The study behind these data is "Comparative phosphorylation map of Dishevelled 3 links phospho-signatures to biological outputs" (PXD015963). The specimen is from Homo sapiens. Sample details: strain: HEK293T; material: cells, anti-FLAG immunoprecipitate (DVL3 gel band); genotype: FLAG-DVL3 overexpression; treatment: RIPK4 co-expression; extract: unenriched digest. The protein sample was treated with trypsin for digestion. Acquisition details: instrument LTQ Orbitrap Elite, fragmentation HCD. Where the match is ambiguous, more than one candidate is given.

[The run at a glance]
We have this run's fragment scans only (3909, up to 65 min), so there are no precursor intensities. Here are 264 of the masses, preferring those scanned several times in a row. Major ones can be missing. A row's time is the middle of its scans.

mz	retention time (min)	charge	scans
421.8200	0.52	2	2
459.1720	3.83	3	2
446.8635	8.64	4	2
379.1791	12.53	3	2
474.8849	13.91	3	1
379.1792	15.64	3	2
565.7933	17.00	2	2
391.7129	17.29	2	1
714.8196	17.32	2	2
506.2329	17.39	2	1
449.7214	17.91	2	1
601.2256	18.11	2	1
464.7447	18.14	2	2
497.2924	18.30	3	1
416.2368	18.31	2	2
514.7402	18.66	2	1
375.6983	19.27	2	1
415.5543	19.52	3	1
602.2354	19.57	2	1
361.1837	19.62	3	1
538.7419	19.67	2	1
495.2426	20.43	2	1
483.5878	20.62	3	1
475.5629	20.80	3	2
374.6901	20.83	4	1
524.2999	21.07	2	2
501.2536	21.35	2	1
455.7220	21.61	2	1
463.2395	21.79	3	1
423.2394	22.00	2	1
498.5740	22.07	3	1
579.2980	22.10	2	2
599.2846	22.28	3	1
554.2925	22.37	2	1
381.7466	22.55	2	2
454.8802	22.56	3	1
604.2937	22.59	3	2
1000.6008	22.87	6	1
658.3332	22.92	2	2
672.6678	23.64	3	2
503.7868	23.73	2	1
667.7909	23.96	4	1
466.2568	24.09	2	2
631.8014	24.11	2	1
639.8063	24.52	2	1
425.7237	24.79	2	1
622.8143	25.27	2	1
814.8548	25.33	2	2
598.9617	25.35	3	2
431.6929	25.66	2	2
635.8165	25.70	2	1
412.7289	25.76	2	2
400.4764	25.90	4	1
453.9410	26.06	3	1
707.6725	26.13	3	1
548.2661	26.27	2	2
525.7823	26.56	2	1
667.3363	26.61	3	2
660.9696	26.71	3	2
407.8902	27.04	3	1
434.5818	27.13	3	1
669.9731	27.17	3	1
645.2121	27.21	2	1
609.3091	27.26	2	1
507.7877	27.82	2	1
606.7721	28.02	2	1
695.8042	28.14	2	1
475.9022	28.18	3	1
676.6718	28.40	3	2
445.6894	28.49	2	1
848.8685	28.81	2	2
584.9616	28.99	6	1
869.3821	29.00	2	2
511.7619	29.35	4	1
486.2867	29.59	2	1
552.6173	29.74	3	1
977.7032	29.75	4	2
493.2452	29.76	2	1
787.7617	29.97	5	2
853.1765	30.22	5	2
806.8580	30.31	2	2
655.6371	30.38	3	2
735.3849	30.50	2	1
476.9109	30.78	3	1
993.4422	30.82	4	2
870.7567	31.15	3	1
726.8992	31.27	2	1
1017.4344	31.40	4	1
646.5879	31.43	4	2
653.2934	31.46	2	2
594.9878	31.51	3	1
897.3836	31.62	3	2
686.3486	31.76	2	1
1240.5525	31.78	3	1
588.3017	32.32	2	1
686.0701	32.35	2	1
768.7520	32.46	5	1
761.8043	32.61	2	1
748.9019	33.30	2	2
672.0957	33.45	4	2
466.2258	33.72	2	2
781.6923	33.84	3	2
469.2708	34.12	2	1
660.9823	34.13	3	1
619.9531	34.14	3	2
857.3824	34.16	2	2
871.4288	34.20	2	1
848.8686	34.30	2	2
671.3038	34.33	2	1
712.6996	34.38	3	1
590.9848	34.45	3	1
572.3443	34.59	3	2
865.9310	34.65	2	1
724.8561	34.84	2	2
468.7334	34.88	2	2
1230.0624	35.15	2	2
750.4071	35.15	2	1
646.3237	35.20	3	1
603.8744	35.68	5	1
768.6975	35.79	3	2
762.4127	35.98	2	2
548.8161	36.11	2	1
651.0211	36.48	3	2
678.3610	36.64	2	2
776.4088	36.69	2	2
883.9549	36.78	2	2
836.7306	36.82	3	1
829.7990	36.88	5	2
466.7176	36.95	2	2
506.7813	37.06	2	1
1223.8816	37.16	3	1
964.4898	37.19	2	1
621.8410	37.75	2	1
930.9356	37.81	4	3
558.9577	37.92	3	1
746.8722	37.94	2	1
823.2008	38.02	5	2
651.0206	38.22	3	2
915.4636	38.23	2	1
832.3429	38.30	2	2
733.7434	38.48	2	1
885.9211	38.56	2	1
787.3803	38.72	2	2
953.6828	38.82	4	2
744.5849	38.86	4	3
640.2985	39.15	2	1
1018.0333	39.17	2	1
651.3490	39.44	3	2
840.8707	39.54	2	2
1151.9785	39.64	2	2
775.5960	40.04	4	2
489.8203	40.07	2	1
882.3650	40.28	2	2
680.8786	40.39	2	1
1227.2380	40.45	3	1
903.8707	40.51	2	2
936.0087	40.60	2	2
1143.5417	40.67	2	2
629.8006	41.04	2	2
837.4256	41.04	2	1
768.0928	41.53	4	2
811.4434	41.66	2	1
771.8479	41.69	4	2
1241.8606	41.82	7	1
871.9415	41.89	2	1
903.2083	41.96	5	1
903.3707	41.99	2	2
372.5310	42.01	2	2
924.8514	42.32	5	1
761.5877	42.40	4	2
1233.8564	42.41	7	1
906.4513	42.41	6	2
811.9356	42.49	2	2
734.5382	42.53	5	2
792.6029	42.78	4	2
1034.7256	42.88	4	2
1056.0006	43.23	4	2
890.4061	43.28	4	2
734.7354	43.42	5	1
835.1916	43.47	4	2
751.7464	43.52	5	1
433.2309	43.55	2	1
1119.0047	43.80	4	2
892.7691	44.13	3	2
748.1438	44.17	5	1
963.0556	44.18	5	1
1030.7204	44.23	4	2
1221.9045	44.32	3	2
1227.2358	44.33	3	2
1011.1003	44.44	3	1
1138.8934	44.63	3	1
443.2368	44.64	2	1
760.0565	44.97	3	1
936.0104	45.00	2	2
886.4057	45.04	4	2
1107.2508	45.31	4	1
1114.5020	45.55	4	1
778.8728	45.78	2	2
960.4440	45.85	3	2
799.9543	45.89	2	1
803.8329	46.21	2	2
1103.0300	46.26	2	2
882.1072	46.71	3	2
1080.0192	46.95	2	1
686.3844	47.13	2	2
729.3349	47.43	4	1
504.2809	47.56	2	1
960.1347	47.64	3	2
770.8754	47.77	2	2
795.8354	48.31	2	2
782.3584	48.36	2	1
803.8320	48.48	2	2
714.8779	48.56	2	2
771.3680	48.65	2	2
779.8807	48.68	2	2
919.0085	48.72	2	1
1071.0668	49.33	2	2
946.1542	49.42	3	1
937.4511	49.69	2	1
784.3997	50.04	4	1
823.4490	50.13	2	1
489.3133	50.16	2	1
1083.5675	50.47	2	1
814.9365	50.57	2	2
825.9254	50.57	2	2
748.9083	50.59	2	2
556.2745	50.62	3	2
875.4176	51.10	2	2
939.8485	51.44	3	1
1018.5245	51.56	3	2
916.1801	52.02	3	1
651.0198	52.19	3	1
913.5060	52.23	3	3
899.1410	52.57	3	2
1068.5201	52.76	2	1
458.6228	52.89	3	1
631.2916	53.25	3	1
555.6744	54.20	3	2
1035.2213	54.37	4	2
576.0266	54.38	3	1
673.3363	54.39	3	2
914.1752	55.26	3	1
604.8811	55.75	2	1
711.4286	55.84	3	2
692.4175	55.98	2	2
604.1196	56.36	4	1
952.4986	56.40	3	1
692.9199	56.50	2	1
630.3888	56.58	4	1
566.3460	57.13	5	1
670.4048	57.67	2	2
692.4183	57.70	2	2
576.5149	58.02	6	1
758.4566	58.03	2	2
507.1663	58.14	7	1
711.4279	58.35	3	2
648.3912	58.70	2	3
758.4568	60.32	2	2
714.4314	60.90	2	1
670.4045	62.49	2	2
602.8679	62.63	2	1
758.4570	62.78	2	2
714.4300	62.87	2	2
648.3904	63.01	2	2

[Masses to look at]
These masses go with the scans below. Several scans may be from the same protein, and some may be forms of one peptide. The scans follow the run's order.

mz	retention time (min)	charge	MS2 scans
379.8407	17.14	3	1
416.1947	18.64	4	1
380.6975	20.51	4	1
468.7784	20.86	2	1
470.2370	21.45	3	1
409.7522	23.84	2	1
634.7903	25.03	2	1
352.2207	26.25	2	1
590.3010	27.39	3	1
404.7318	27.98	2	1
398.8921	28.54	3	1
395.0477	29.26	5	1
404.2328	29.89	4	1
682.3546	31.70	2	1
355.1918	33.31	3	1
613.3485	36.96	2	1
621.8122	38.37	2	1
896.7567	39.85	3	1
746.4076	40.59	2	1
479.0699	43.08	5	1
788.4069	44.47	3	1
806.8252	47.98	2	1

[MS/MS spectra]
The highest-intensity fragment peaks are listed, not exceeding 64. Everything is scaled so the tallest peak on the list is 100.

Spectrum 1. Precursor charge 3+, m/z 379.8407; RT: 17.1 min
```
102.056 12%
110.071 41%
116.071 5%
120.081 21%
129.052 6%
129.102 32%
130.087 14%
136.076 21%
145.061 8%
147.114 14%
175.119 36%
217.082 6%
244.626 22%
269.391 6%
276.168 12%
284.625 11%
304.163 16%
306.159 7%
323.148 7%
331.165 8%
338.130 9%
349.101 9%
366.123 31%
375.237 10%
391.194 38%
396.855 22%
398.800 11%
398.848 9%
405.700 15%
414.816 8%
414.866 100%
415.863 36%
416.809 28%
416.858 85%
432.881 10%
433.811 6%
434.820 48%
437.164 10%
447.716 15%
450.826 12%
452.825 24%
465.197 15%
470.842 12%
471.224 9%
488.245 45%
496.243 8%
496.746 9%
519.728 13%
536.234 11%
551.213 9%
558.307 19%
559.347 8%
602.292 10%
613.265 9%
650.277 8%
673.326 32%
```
Assignment: VC[+125.0477]HANPSER 90%
Protein: Coatomer subunit beta (COPB1, P53618)
Annotation: {"175.12": "y1", "304.16": "y2", "391.19": "y3", "488.25": "y4", "244.63": "y4^2", "602.29": "y5", "673.33": "y6", "405.70": "y7^2", "519.73": "y8^2", "465.20": "b3", "536.23": "b4", "650.28": "b5", "471.22": "y4-NH3", "323.15": "internal HAN", "437.16": "internal C[+125.0477]HA", "102.06": "imm. E", "110.07": "imm. H"}

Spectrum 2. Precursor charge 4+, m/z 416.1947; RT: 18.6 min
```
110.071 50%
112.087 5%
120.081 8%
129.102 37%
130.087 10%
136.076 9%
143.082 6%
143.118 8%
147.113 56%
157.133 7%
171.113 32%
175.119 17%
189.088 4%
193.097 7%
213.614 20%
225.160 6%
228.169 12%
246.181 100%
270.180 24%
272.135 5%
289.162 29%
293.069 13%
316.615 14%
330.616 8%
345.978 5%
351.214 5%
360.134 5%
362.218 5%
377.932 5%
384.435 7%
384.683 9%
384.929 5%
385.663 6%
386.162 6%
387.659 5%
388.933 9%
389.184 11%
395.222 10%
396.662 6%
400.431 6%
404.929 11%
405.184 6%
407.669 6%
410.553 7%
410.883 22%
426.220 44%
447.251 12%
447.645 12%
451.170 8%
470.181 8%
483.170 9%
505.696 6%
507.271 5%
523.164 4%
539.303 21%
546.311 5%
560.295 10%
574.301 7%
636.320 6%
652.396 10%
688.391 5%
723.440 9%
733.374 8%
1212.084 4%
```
Assignment: C[+125.0477]HTTHSM[+15.9949]ALIHNR 90%
Protein: DNA replication licensing factor MCM4 (MCM4, P33991)
Annotation: {"175.12": "y1", "289.16": "y2", "426.22": "y3", "213.61": "y3^2", "539.30": "y4", "652.40": "y5", "723.44": "y6", "362.22": "y6^2", "396.66": "b6^2", "470.18": "b7^2", "505.70": "b8^2", "272.14": "y2-NH3", "387.66": "b6-H2O^2", "110.07": "imm. H", "112.09": "imm. R-NH3"}

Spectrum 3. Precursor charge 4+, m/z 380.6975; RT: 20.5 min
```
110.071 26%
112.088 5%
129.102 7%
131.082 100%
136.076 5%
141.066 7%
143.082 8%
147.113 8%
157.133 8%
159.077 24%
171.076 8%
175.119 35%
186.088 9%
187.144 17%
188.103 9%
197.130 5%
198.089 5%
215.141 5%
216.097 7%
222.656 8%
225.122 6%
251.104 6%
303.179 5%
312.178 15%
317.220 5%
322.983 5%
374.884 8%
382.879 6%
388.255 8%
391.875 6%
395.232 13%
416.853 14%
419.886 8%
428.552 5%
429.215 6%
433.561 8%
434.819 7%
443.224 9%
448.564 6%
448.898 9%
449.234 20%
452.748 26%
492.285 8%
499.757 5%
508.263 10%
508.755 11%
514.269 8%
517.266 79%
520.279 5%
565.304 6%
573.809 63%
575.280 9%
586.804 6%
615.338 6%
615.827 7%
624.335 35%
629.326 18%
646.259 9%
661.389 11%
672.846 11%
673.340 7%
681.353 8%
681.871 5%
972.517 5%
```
Assignment: SANTLEDRLAHHR 99%
Protein: DnaJ homolog subfamily C member 10 (DNAJC10, Q8IXB1)
Annotation: {"175.12": "y1", "312.18": "y2", "449.23": "y3", "225.12": "y3^2", "520.28": "y4", "395.23": "y6^2", "452.75": "y7^2", "517.27": "y8^2", "573.81": "y9^2", "382.88": "y9^3", "624.34": "y10^2", "681.35": "y11^2", "159.08": "b2", "673.34": "b12^2", "508.26": "y8-H2O^2", "508.76": "y8-NH3^2", "565.30": "y9-NH3^2", "615.34": "y10-H2O^2", "615.83": "y10-NH3^2", "672.85": "y11-NH3^2", "141.07": "b2-H2O", "131.08": "a2", "186.09": "internal AN", "188.10": "internal NT-CO", "198.09": "internal NT-H2O", "216.10": "internal NT", "110.07": "imm. H", "112.09": "imm. R-NH3"}

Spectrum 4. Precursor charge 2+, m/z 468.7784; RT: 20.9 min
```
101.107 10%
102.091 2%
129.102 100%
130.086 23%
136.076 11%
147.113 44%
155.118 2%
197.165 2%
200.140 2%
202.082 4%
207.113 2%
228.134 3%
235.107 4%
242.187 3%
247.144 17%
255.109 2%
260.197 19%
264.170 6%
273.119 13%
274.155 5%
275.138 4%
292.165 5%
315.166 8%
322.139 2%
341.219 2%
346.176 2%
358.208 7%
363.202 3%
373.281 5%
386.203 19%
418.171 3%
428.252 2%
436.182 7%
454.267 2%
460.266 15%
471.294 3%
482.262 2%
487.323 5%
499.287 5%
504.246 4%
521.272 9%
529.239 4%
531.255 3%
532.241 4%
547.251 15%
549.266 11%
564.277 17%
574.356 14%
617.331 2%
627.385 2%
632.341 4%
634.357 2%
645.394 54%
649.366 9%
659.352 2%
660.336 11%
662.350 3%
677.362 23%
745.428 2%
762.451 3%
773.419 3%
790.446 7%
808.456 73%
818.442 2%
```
Assignment: KYASNLLK 99%
Protein: Segment polarity protein dishevelled homolog DVL-3 (DVL3, Q92997)
Annotation: {"147.11": "y1", "260.20": "y2", "373.28": "y3", "487.32": "y4", "574.36": "y5", "645.39": "y6", "808.46": "y7", "292.17": "b2", "363.20": "b3", "564.28": "b5", "677.36": "b6", "790.45": "b7", "129.10": "y1-H2O", "130.09": "y1-NH3", "242.19": "y2-H2O", "627.39": "y6-H2O", "274.16": "b2-H2O", "275.14": "b2-NH3", "346.18": "b3-NH3", "547.25": "b5-NH3", "659.35": "b6-H2O", "660.34": "b6-NH3", "773.42": "b7-NH3", "101.11": "a1", "264.17": "a2", "649.37": "a6", "762.45": "a7", "460.27": "precursor-NH3^2", "200.14": "internal NL-CO", "202.08": "internal SN", "207.11": "internal YA-CO", "228.13": "internal NL", "235.11": "internal YA", "255.11": "internal ASN-H2O", "273.12": "internal ASN", "315.17": "internal SNL", "322.14": "internal YAS", "341.22": "internal NLL", "386.20": "internal ASNL", "428.25": "internal SNLL", "436.18": "internal YASN", "136.08": "imm. Y"}

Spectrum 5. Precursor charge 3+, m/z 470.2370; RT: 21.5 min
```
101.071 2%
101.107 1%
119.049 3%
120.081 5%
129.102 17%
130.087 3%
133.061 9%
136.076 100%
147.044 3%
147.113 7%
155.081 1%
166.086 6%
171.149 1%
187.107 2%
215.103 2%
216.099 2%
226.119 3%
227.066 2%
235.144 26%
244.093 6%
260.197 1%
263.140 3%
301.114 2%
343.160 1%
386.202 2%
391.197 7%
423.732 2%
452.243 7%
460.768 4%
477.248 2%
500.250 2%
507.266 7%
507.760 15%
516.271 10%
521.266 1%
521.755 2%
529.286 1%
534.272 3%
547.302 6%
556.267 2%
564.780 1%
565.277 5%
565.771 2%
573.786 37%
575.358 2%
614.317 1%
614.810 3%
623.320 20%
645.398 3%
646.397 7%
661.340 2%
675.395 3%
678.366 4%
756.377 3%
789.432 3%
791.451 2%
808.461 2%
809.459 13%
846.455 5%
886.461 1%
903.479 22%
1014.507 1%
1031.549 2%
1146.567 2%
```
Assignment: YVDQGGNKRPGAF 99%
Protein: Ribonucleoside-diphosphate reductase large subunit (RRM1, P23921)
Annotation: {"166.09": "y1", "391.20": "y4", "547.30": "y5", "675.40": "y6", "789.43": "y7", "846.46": "y8", "423.73": "y8^2", "903.48": "y9", "452.24": "y9^2", "516.27": "y10^2", "1146.57": "y11", "573.79": "y11^2", "623.32": "y12^2", "263.14": "b2", "886.46": "y9-NH3", "1014.51": "y10-NH3", "507.76": "y10-NH3^2", "564.78": "y11-H2O^2", "565.28": "y11-NH3^2", "614.32": "y12-H2O^2", "614.81": "y12-NH3^2", "235.14": "a2", "155.08": "internal PG", "187.11": "internal VD-CO", "215.10": "internal VD", "216.10": "internal DQ-CO", "226.12": "internal PGA", "244.09": "internal DQ", "301.11": "internal DQG", "343.16": "internal VDQ", "101.07": "imm. Q", "101.11": "imm. K", "120.08": "imm. F", "136.08": "imm. Y"}

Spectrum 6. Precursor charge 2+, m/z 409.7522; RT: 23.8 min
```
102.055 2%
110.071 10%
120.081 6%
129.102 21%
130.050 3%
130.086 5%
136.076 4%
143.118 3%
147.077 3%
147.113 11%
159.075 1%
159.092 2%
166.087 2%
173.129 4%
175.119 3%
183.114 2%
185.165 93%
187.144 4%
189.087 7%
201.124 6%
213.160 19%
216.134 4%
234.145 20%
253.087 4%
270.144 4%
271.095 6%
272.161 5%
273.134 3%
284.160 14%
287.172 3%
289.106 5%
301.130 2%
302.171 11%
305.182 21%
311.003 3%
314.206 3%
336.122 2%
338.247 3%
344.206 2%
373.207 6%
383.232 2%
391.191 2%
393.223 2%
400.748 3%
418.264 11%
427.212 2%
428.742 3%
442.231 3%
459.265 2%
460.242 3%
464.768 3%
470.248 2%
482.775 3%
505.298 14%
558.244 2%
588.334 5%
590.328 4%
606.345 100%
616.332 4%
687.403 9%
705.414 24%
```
Assignment: LVTSLASK 99%
Protein: Exportin-2 (CSE1L, P55060)
Annotation: {"147.11": "y1", "234.15": "y2", "305.18": "y3", "418.26": "y4", "505.30": "y5", "606.35": "y6", "705.41": "y7", "213.16": "b2", "314.21": "b3", "129.10": "y1-H2O", "130.09": "y1-NH3", "216.13": "y2-H2O", "287.17": "y3-H2O", "201.12": "y4-NH3^2", "588.33": "y6-H2O", "687.40": "y7-H2O", "344.21": "y7-H2O^2", "383.23": "b4-H2O", "185.17": "a2", "400.75": "precursor-H2O^2", "159.08": "internal AS", "189.09": "internal TS", "272.16": "internal SLA", "284.16": "internal TSL-H2O", "302.17": "internal TSL", "373.21": "internal TSLA"}

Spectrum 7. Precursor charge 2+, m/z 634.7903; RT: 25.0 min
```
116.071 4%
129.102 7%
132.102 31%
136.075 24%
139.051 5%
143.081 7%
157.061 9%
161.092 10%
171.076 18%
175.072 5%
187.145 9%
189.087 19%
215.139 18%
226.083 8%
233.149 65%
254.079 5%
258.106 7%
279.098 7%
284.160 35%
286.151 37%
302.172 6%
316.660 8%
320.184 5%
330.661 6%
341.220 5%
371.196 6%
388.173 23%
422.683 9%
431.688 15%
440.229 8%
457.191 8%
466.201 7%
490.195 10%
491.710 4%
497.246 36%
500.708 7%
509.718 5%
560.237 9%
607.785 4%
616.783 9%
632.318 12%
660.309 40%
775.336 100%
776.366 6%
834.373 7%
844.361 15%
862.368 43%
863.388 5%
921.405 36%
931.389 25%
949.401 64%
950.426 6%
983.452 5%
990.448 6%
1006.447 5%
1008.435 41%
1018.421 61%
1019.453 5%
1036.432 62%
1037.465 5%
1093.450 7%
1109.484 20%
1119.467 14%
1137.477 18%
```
Assignment: REPGGYDSSSTL 99%
Protein: Segment polarity protein dishevelled homolog DVL-3 (DVL3, Q92997)
Annotation: {"132.10": "y1", "233.15": "y2", "320.18": "y3", "286.15": "b2", "440.23": "b4", "497.25": "b5", "660.31": "b6", "330.66": "b6^2", "775.34": "b7", "388.17": "b7^2", "862.37": "b8", "431.69": "b8^2", "949.40": "b9", "1036.43": "b10", "1137.48": "b11", "215.14": "y2-H2O", "302.17": "y3-H2O", "844.36": "b8-H2O", "422.68": "b8-H2O^2", "931.39": "b9-H2O", "466.20": "b9-H2O^2", "1018.42": "b10-H2O", "509.72": "b10-H2O^2", "1119.47": "b11-H2O", "560.24": "b11-H2O^2", "632.32": "a6", "834.37": "a8", "921.41": "a9", "1008.44": "a10", "1109.48": "a11", "157.06": "internal SS-H2O", "161.09": "internal ST-CO", "171.08": "internal ST-H2O", "175.07": "internal SS", "189.09": "internal ST", "279.10": "internal YD", "490.20": "internal PGGYD", "136.08": "imm. Y"}

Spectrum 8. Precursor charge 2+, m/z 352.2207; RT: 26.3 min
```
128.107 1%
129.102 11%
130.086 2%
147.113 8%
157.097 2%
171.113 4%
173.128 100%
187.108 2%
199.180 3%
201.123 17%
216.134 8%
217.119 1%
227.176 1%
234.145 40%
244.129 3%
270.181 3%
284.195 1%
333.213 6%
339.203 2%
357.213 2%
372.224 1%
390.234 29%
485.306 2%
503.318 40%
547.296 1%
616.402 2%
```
Assignment: SLLGVSK 99%
Protein: DnaJ homolog subfamily C member 10 (DNAJC10, Q8IXB1)
Annotation: {"147.11": "y1", "234.15": "y2", "333.21": "y3", "390.23": "y4", "503.32": "y5", "616.40": "y6", "201.12": "b2", "129.10": "y1-H2O", "130.09": "y1-NH3", "216.13": "y2-H2O", "217.12": "y2-NH3", "372.22": "y4-H2O", "187.11": "y4-NH3^2", "485.31": "y5-H2O", "173.13": "a2", "157.10": "internal GV", "171.11": "internal LG", "199.18": "internal LL-CO", "227.18": "internal LL", "244.13": "internal GVS", "270.18": "internal LGV", "284.20": "internal LLG", "357.21": "internal LGVS"}

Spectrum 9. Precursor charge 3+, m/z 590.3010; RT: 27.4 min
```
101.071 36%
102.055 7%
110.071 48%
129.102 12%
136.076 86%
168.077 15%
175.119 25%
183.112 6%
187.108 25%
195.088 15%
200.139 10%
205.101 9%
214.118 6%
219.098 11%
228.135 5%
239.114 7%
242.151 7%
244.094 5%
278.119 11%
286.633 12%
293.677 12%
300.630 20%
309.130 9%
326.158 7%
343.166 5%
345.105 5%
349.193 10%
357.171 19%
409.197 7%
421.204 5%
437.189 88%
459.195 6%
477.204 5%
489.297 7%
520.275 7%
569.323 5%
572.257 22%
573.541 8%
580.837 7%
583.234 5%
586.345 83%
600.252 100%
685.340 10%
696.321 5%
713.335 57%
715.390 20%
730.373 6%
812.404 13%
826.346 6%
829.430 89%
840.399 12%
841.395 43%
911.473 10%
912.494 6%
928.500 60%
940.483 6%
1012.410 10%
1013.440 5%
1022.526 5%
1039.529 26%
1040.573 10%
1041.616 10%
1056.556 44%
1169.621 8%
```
Assignment: HGNQYIQVNEPWKR 99%
Protein: Methionine--tRNA ligase, cytoplasmic (MARS1, P56192)
Annotation: {"175.12": "y1", "489.30": "y3", "586.35": "y4", "293.68": "y4^2", "715.39": "y5", "829.43": "y6", "928.50": "y7", "1056.56": "y8", "195.09": "b2", "309.13": "b3", "437.19": "b4", "219.10": "b4^2", "600.25": "b5", "300.63": "b5^2", "713.34": "b6", "357.17": "b6^2", "841.40": "b7", "421.20": "b7^2", "569.32": "y4-NH3", "349.19": "y5-H2O^2", "812.40": "y6-NH3", "911.47": "y7-NH3", "1039.53": "y8-NH3", "409.20": "a4", "572.26": "a5", "685.34": "a6", "200.14": "internal QV-CO", "214.12": "internal VN", "228.14": "internal QV", "242.15": "internal IQ", "244.09": "internal NE", "101.07": "imm. Q", "102.06": "imm. E", "110.07": "imm. H", "136.08": "imm. Y"}

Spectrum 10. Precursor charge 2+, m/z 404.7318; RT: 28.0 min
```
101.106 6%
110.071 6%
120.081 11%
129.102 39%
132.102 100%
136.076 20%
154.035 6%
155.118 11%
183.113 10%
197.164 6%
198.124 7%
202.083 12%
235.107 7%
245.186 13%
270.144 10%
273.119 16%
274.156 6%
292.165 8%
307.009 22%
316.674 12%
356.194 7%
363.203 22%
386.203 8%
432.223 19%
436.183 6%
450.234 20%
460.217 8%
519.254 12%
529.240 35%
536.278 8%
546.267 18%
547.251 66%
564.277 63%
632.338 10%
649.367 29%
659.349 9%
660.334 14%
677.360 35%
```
Relative to scan 4, this peptide measures about 128.09 Da lighter. The peaks in common include that scan's b2, b3, b5 and b6. Shifted by that mass: scan 4's y2 to 132.10 (y1 here), y3 to 245.19 (y2 here).
Assignment: KYASNLL 98%
Protein: Segment polarity protein dishevelled homolog DVL-3 (DVL3, Q92997)
Annotation: {"132.10": "y1", "245.19": "y2", "292.17": "b2", "363.20": "b3", "450.23": "b4", "564.28": "b5", "677.36": "b6", "274.16": "b2-H2O", "432.22": "b4-H2O", "546.27": "b5-H2O", "547.25": "b5-NH3", "659.35": "b6-H2O", "660.33": "b6-NH3", "101.11": "a1", "536.28": "a5", "649.37": "a6", "202.08": "internal SN", "235.11": "internal YA", "273.12": "internal ASN", "386.20": "internal ASNL", "436.18": "internal YASN", "136.08": "imm. Y"}

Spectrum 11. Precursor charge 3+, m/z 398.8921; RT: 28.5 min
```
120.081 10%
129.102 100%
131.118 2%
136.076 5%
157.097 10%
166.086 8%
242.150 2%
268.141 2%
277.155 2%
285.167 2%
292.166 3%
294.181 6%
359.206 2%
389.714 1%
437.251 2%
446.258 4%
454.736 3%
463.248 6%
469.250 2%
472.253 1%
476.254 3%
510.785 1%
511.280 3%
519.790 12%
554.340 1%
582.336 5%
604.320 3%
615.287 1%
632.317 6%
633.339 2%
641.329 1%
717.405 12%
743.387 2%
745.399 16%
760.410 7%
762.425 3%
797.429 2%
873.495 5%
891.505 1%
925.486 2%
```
Assignment: GVLQRPSYKF 99%
Protein: Segment polarity protein dishevelled homolog DVL-3 (DVL3, Q92997)
Annotation: {"166.09": "y1", "294.18": "y2", "641.33": "y5", "797.43": "y6", "925.49": "y7", "463.25": "y7^2", "519.79": "y8^2", "157.10": "b2", "554.34": "b5", "277.16": "y2-NH3", "454.74": "y7-NH3^2", "510.79": "y8-H2O^2", "511.28": "y8-NH3^2", "129.10": "a2", "242.15": "internal LQ", "285.17": "internal QR", "292.17": "internal YK", "469.25": "internal QRPS", "120.08": "imm. F", "136.08": "imm. Y"}

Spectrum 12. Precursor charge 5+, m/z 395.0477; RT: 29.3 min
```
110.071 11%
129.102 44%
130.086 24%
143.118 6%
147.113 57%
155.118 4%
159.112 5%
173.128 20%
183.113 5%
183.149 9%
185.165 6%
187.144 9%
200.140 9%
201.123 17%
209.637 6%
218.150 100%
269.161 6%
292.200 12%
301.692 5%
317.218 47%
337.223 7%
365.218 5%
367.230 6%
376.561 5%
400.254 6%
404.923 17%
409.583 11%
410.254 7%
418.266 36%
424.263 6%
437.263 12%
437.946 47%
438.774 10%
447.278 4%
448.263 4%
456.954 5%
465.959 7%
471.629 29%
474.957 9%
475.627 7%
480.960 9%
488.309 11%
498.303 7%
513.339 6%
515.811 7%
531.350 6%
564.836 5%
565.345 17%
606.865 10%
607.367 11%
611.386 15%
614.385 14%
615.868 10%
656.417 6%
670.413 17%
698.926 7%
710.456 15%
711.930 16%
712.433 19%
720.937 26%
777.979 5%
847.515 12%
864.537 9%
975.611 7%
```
Assignment: VLREIVHKPGPITLTVAK 99%
Protein: Segment polarity protein dishevelled homolog DVL-3 (DVL3, Q92997)
Annotation: {"147.11": "y1", "218.15": "y2", "317.22": "y3", "159.11": "y3^2", "418.27": "y4", "209.64": "y4^2", "531.35": "y5", "498.30": "b4", "611.39": "b5", "710.46": "b6", "847.52": "b7", "424.26": "b7^2", "975.61": "b8", "488.31": "b8^2", "565.35": "b10^2", "409.58": "b11^3", "670.41": "b12^2", "447.28": "b12^3", "720.94": "b13^2", "480.96": "b13^3", "129.10": "y1-H2O", "130.09": "y1-NH3", "200.14": "y2-H2O", "201.12": "y2-NH3", "400.25": "y4-H2O", "513.34": "y5-H2O", "614.39": "y6-H2O", "711.93": "b13-H2O^2", "185.17": "a2", "365.22": "internal PGPI", "110.07": "imm. H", "712.43": "b13-H2O^2+i"}

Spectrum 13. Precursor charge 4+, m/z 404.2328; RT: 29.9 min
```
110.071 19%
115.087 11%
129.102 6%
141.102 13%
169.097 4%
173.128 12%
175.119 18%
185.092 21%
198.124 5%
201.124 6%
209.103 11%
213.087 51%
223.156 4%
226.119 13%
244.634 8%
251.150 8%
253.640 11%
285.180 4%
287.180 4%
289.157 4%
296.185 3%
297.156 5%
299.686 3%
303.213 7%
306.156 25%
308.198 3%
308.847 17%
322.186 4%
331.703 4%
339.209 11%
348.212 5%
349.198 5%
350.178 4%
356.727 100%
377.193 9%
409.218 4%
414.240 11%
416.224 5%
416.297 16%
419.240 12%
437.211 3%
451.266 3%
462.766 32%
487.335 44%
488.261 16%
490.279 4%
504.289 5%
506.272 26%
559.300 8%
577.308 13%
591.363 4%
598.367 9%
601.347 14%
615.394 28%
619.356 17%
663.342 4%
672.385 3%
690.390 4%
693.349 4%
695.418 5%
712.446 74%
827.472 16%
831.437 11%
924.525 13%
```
Assignment: APAHLSLPDPQALKR 99%
Protein: Progranulin (GRN, P28799)
Annotation: {"175.12": "y1", "303.21": "y2", "416.30": "y3", "487.34": "y4", "615.39": "y5", "308.20": "y5^2", "712.45": "y6", "356.73": "y6^2", "827.47": "y7", "414.24": "y7^2", "924.53": "y8", "462.77": "y8^2", "308.85": "y8^3", "169.10": "b2", "377.19": "b4", "490.28": "b5", "577.31": "b6", "289.16": "b6^2", "690.39": "b7", "598.37": "y5-NH3", "299.69": "y5-NH3^2", "695.42": "y6-NH3", "348.21": "y6-NH3^2", "559.30": "b6-H2O", "672.39": "b7-H2O", "141.10": "a2", "349.20": "a4", "173.13": "internal LS-CO", "185.09": "internal PD-CO", "198.12": "internal PQ-CO", "201.12": "internal LS", "209.10": "internal AH", "213.09": "internal PD", "223.16": "internal HL-CO", "226.12": "internal PQ", "251.15": "internal HL", "297.16": "internal PQA", "306.16": "internal PAH", "322.19": "internal AHL", "409.22": "internal AHLS", "419.24": "internal PAHL", "451.27": "internal HLSL", "506.27": "internal PAHLS", "619.36": "internal PAHLSL", "110.07": "imm. H"}

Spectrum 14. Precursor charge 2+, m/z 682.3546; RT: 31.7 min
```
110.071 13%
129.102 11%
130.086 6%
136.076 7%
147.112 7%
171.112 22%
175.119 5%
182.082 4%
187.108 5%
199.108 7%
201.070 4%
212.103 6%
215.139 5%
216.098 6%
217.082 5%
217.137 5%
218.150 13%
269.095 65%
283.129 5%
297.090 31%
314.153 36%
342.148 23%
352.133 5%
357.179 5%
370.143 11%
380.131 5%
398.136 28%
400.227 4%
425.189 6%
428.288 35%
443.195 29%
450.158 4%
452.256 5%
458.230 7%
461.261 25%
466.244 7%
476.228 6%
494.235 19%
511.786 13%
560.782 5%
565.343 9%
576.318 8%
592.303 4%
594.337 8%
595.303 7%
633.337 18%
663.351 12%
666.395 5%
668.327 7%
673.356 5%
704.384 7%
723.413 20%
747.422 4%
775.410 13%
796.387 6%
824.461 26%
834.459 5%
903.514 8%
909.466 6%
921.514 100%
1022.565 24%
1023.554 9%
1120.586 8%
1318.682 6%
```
Assignment: C[+125.0477]ITPTGTHPLAK 90%
Protein: Progranulin (GRN, P28799)
Annotation: {"147.11": "y1", "218.15": "y2", "428.29": "y4", "565.34": "y5", "666.40": "y6", "723.41": "y7", "824.46": "y8", "921.51": "y9", "461.26": "y9^2", "1022.57": "y10", "511.79": "y10^2", "342.15": "b2", "443.20": "b3", "129.10": "y1-H2O", "130.09": "y1-NH3", "452.26": "y9-H2O^2", "425.19": "b3-H2O", "201.07": "a1", "314.15": "a2", "673.36": "precursor-H2O^2", "171.11": "internal TP-CO", "199.11": "internal TP", "215.14": "internal IT", "357.18": "internal TPTG", "494.24": "internal PTGTH", "110.07": "imm. H"}

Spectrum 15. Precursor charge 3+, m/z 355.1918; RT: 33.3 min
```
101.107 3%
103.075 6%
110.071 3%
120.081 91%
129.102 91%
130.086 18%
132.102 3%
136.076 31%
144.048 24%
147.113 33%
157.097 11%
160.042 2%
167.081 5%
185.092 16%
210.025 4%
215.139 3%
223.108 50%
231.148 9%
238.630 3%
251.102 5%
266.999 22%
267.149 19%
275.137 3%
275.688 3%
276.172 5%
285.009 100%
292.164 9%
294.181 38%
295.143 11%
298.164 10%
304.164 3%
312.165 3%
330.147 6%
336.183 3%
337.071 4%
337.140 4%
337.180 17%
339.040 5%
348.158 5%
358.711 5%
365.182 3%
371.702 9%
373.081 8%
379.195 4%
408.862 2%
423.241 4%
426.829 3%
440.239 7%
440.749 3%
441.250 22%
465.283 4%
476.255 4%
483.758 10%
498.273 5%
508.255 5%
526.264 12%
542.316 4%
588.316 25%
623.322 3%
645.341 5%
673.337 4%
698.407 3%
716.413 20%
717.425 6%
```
Assignment: PSYKFFFK 99%
Protein: Segment polarity protein dishevelled homolog DVL-3 (DVL3, Q92997)
Annotation: {"147.11": "y1", "294.18": "y2", "441.25": "y3", "588.32": "y4", "716.41": "y5", "358.71": "y5^2", "440.24": "y6^2", "483.76": "y7^2", "185.09": "b2", "348.16": "b3", "476.26": "b4", "238.63": "b4^2", "623.32": "b5", "312.17": "b5^2", "129.10": "y1-H2O", "130.09": "y1-NH3", "276.17": "y2-H2O", "423.24": "y3-H2O", "167.08": "b2-H2O", "330.15": "b3-H2O", "157.10": "a2", "223.11": "internal SY-CO", "251.10": "internal SY", "267.15": "internal FF-CO", "292.16": "internal YK", "295.14": "internal FF", "379.20": "internal SYK", "526.26": "internal SYKF", "101.11": "imm. K", "120.08": "imm. F", "136.08": "imm. Y"}

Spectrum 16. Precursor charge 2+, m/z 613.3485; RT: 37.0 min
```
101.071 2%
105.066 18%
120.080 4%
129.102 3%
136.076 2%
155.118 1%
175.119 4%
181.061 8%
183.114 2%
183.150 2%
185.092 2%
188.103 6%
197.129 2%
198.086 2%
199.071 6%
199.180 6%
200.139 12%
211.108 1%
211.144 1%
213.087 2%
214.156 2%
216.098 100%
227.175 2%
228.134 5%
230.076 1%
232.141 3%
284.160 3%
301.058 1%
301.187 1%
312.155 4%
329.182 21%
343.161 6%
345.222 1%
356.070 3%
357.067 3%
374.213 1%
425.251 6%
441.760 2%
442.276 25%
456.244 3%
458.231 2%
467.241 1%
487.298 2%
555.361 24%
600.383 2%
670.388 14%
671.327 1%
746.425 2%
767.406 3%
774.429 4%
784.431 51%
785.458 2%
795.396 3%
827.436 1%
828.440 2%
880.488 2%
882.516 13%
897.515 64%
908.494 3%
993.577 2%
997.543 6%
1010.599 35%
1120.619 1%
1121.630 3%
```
Assignment: no confident match

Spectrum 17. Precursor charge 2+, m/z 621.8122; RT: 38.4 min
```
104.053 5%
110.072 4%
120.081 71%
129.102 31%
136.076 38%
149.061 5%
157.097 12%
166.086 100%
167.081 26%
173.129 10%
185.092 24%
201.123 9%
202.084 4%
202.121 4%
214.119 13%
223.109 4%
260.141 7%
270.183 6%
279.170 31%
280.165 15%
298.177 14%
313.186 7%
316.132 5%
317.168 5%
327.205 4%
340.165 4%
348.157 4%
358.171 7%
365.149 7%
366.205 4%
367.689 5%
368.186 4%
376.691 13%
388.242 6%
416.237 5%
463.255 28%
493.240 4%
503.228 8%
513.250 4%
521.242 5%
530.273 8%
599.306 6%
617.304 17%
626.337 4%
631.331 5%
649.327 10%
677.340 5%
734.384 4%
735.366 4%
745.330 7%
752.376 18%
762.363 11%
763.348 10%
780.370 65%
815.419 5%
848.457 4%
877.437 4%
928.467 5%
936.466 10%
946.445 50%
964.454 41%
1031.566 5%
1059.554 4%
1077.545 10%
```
Assignment: MKGVNSYPSLF 99%
Protein: DnaJ homolog subfamily C member 10 (DNAJC10, Q8IXB1)
Annotation: {"166.09": "y1", "279.17": "y2", "366.21": "y3", "463.26": "y4", "260.14": "b2", "317.17": "b3", "416.24": "b4", "530.27": "b5", "617.30": "b6", "780.37": "b7", "877.44": "b8", "964.45": "b9", "1077.55": "b10", "513.25": "b5-NH3", "599.31": "b6-H2O", "762.36": "b7-H2O", "763.35": "b7-NH3", "946.45": "b9-H2O", "752.38": "a7", "936.47": "a9", "129.10": "internal GV-CO", "157.10": "internal GV", "167.08": "internal PS-H2O", "173.13": "internal SL-CO", "185.09": "internal PS", "201.12": "internal SL", "202.08": "internal NS", "214.12": "internal VN", "280.17": "internal PSL-H2O", "298.18": "internal PSL", "348.16": "internal SYP", "358.17": "internal GVNS", "104.05": "imm. M", "120.08": "imm. F", "136.08": "imm. Y"}

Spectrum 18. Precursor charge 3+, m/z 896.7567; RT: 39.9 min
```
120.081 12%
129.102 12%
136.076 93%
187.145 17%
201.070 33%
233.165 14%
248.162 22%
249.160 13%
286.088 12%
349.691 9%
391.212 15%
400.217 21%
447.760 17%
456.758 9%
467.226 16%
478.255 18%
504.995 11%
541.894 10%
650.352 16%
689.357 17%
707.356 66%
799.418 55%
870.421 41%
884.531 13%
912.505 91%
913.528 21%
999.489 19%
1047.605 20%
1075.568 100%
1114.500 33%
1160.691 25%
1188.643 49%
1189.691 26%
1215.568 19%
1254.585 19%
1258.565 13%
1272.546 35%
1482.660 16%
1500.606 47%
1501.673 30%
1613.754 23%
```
Assignment: LRQWNTLYLC[+125.0477]GTDEYGTATETK 90%
Protein: Methionine--tRNA ligase, cytoplasmic (MARS1, P56192)
Annotation: {"248.16": "y2", "478.26": "y4", "707.36": "y7", "870.42": "y8", "1114.50": "y10", "1272.55": "y12", "1500.61": "y13", "349.69": "b5^2", "799.42": "b6", "400.22": "b6^2", "912.51": "b7", "456.76": "b7^2", "1075.57": "b8", "1188.64": "b9", "129.10": "y1-H2O", "689.36": "y7-H2O", "391.21": "b6-H2O^2", "447.76": "b7-H2O^2", "286.09": "internal C[+125.0477]G", "136.08": "imm. Y"}

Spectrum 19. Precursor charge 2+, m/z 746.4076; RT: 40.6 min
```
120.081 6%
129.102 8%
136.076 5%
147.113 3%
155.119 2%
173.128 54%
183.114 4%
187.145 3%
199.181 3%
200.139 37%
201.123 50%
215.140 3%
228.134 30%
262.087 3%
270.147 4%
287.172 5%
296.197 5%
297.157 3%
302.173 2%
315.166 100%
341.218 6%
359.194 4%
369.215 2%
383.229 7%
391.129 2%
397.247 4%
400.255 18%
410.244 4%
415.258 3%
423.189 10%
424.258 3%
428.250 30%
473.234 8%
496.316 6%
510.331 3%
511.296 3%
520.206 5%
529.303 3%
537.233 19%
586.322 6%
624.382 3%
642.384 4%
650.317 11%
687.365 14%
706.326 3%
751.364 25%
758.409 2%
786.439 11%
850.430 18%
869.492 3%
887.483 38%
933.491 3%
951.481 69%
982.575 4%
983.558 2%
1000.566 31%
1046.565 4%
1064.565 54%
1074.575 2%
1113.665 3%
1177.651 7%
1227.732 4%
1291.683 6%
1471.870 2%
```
Assignment: SLNIITVTLNM(ox)EK 99%
Protein: Segment polarity protein dishevelled homolog DVL-3 (DVL3, Q92997) (or a close relative)
Annotation: {"147.11": "y1", "423.19": "y3", "537.23": "y4", "650.32": "y5", "751.36": "y6", "850.43": "y7", "951.48": "y8", "1064.57": "y9", "1177.65": "y10", "1291.68": "y11", "201.12": "b2", "315.17": "b3", "428.25": "b4", "642.38": "b6", "129.10": "y1-H2O", "359.19": "y3-CH4SO", "473.23": "y4-CH4SO", "520.21": "y4-NH3", "586.32": "y5-CH4SO", "687.37": "y6-CH4SO", "786.44": "y7-CH4SO", "887.48": "y8-CH4SO", "1000.57": "y9-CH4SO", "183.11": "b2-H2O", "297.16": "b3-H2O", "173.13": "a2", "287.17": "a3", "400.26": "a4", "187.15": "internal IT-CO", "200.14": "internal LN-CO", "215.14": "internal IT", "228.13": "internal LN", "262.09": "internal NM(ox)", "302.17": "internal TVT", "341.22": "internal LNI", "391.13": "internal NM(ox)E", "415.26": "internal ITVT"}

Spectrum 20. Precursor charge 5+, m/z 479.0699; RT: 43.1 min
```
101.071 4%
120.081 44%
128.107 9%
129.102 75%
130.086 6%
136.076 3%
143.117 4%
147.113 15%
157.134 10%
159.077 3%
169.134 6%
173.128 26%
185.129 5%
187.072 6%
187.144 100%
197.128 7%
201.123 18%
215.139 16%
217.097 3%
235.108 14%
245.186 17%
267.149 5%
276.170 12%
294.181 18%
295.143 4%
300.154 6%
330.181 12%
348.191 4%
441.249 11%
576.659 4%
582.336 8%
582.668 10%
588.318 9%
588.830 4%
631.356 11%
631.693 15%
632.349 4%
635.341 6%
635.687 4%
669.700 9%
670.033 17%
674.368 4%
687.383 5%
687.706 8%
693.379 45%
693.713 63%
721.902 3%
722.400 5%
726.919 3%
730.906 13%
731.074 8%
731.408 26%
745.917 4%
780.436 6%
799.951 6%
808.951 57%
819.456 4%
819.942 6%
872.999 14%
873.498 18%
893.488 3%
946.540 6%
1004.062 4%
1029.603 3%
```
Relative to scan 15, the neutral mass is about 1327.76 Da heavier. Shared peaks include that scan's y1, y2, y3 and y4.
Assignment: VTLADFKGVLQRPSYKFFFK 99%
Protein: Segment polarity protein dishevelled homolog DVL-3 (DVL3, Q92997)
Annotation: {"147.11": "y1", "294.18": "y2", "441.25": "y3", "588.32": "y4", "674.37": "y10^2", "730.91": "y11^2", "780.44": "y12^2", "808.95": "y13^2", "873.00": "y14^2", "582.34": "y14^3", "946.54": "y15^2", "631.36": "y15^3", "669.70": "y16^3", "693.38": "y17^3", "731.07": "y18^3", "201.12": "b2", "129.10": "y1-H2O", "130.09": "y1-NH3", "276.17": "y2-H2O", "721.90": "y11-H2O^2", "722.40": "y11-NH3^2", "799.95": "y13-H2O^2", "173.13": "a2", "157.13": "internal LA-CO", "159.08": "internal AD-CO", "185.13": "internal LA", "187.07": "internal AD", "187.14": "internal TL-CO", "197.13": "internal TL-H2O", "215.14": "internal TL", "267.15": "internal FF-CO", "295.14": "internal FF", "300.15": "internal LAD", "101.07": "imm. Q", "120.08": "imm. F", "136.08": "imm. Y", "582.67": "y14^3+i", "631.69": "y15^3+i", "670.03": "y16^3+i", "693.71": "y17^3+i", "873.50": "y14^2+i"}

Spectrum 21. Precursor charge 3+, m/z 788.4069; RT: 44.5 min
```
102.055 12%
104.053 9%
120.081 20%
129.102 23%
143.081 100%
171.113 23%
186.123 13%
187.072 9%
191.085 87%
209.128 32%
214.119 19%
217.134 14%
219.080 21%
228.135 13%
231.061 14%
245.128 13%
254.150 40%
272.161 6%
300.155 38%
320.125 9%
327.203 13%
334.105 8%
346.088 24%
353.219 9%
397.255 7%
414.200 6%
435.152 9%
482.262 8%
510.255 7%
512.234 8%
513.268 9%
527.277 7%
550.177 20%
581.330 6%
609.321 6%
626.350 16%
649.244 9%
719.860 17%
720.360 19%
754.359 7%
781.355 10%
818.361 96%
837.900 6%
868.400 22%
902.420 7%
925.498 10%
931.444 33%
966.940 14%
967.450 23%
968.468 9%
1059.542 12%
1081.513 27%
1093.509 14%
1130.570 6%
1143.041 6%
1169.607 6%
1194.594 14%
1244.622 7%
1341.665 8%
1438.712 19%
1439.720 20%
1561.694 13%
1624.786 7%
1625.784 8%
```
Assignment: LGEINVIGEPFLNVNC[+125.0477]EHIK 90%
Protein: DNA replication licensing factor MCM4 (MCM4, P33991)
Annotation: {"397.26": "y3", "754.36": "y5", "868.40": "y6", "967.45": "y7", "1081.51": "y8", "1194.59": "y9", "1341.67": "y10", "1438.71": "y11", "719.86": "y11^2", "1624.79": "y13", "171.11": "b2", "300.16": "b3", "527.28": "b5", "626.35": "b6", "925.50": "b9", "1169.61": "b11", "129.10": "y1-H2O", "510.26": "b5-NH3", "609.32": "b6-NH3", "272.16": "a3", "327.20": "internal INV", "414.20": "internal GEIN", "102.06": "imm. E", "120.08": "imm. F", "720.36": "y11^2+i", "1439.72": "y11+i", "1625.78": "y13+i"}

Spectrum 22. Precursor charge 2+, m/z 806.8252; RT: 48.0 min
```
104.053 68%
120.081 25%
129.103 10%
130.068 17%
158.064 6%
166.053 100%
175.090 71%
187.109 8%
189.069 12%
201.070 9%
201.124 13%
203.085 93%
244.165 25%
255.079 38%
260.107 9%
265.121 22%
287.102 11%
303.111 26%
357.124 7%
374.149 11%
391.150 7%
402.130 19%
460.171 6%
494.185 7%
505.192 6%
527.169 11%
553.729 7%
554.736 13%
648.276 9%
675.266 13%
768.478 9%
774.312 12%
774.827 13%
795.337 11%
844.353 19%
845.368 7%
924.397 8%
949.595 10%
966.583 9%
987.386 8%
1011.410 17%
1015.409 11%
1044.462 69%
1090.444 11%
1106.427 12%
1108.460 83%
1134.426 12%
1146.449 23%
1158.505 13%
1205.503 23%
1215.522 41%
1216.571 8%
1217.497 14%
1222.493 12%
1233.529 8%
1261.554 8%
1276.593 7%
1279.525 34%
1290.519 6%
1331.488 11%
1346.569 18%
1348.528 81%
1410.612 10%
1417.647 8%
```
Assignment: no confident match

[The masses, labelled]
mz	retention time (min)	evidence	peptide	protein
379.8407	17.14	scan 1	VC[+125.0477]HANPSER	COPB1
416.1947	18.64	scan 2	C[+125.0477]HTTHSM[+15.9949]ALIHNR	MCM4
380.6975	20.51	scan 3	SANTLEDRLAHHR	DNAJC10
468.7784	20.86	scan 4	KYASNLLK	DVL3
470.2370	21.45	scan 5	YVDQGGNKRPGAF	RRM1
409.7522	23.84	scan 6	LVTSLASK	CSE1L
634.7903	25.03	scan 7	REPGGYDSSSTL	DVL3
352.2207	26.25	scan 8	SLLGVSK	DNAJC10
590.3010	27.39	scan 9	HGNQYIQVNEPWKR	MARS1
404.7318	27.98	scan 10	KYASNLL	DVL3
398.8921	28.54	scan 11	GVLQRPSYKF	DVL3
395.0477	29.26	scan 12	VLREIVHKPGPITLTVAK	DVL3
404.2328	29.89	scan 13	APAHLSLPDPQALKR	GRN
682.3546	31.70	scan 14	C[+125.0477]ITPTGTHPLAK	GRN
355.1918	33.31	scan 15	PSYKFFFK	DVL3
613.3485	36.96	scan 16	not assigned	-
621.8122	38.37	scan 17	MKGVNSYPSLF	DNAJC10
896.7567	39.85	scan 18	LRQWNTLYLC[+125.0477]GTDEYGTATETK	MARS1
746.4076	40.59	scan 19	SLNIITVTLNM(ox)EK	DVL3 (or a close relative)
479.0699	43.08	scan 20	VTLADFKGVLQRPSYKFFFK	DVL3
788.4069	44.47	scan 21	LGEINVIGEPFLNVNC[+125.0477]EHIK	MCM4
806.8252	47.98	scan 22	not assigned	-

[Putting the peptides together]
- Scans 2 and 21: 2 peptides of DNA replication licensing factor MCM4 (MCM4, P33991). These scans cover residues 197-216 and 331-343 of its 863 residues.
- Scans 3, 8 and 17: 3 peptides of DnaJ homolog subfamily C member 10 (DNAJC10, Q8IXB1). These scans cover residues 38-44, 195-205 and 354-366 of its 793 residues.
- Scans 4, 7, 10, 11, 12, 15, 19 and 20: 8 peptides of Segment polarity protein dishevelled homolog DVL-3 (DVL3, Q92997). These scans cover residues 28-47, 168-179, 244-256, 318-335 and 466-473 of its 716 residues. 1 of the peptides could also come from a close relative.
- Scans 9 and 18: 2 peptides of Methionine--tRNA ligase, cytoplasmic (MARS1, P56192). These scans cover residues 300-321 and 714-727 of its 900 residues.
- Scans 13 and 14: 2 peptides of Progranulin (GRN, P28799). These scans cover residues 178-189 and 348-362 of its 593 residues.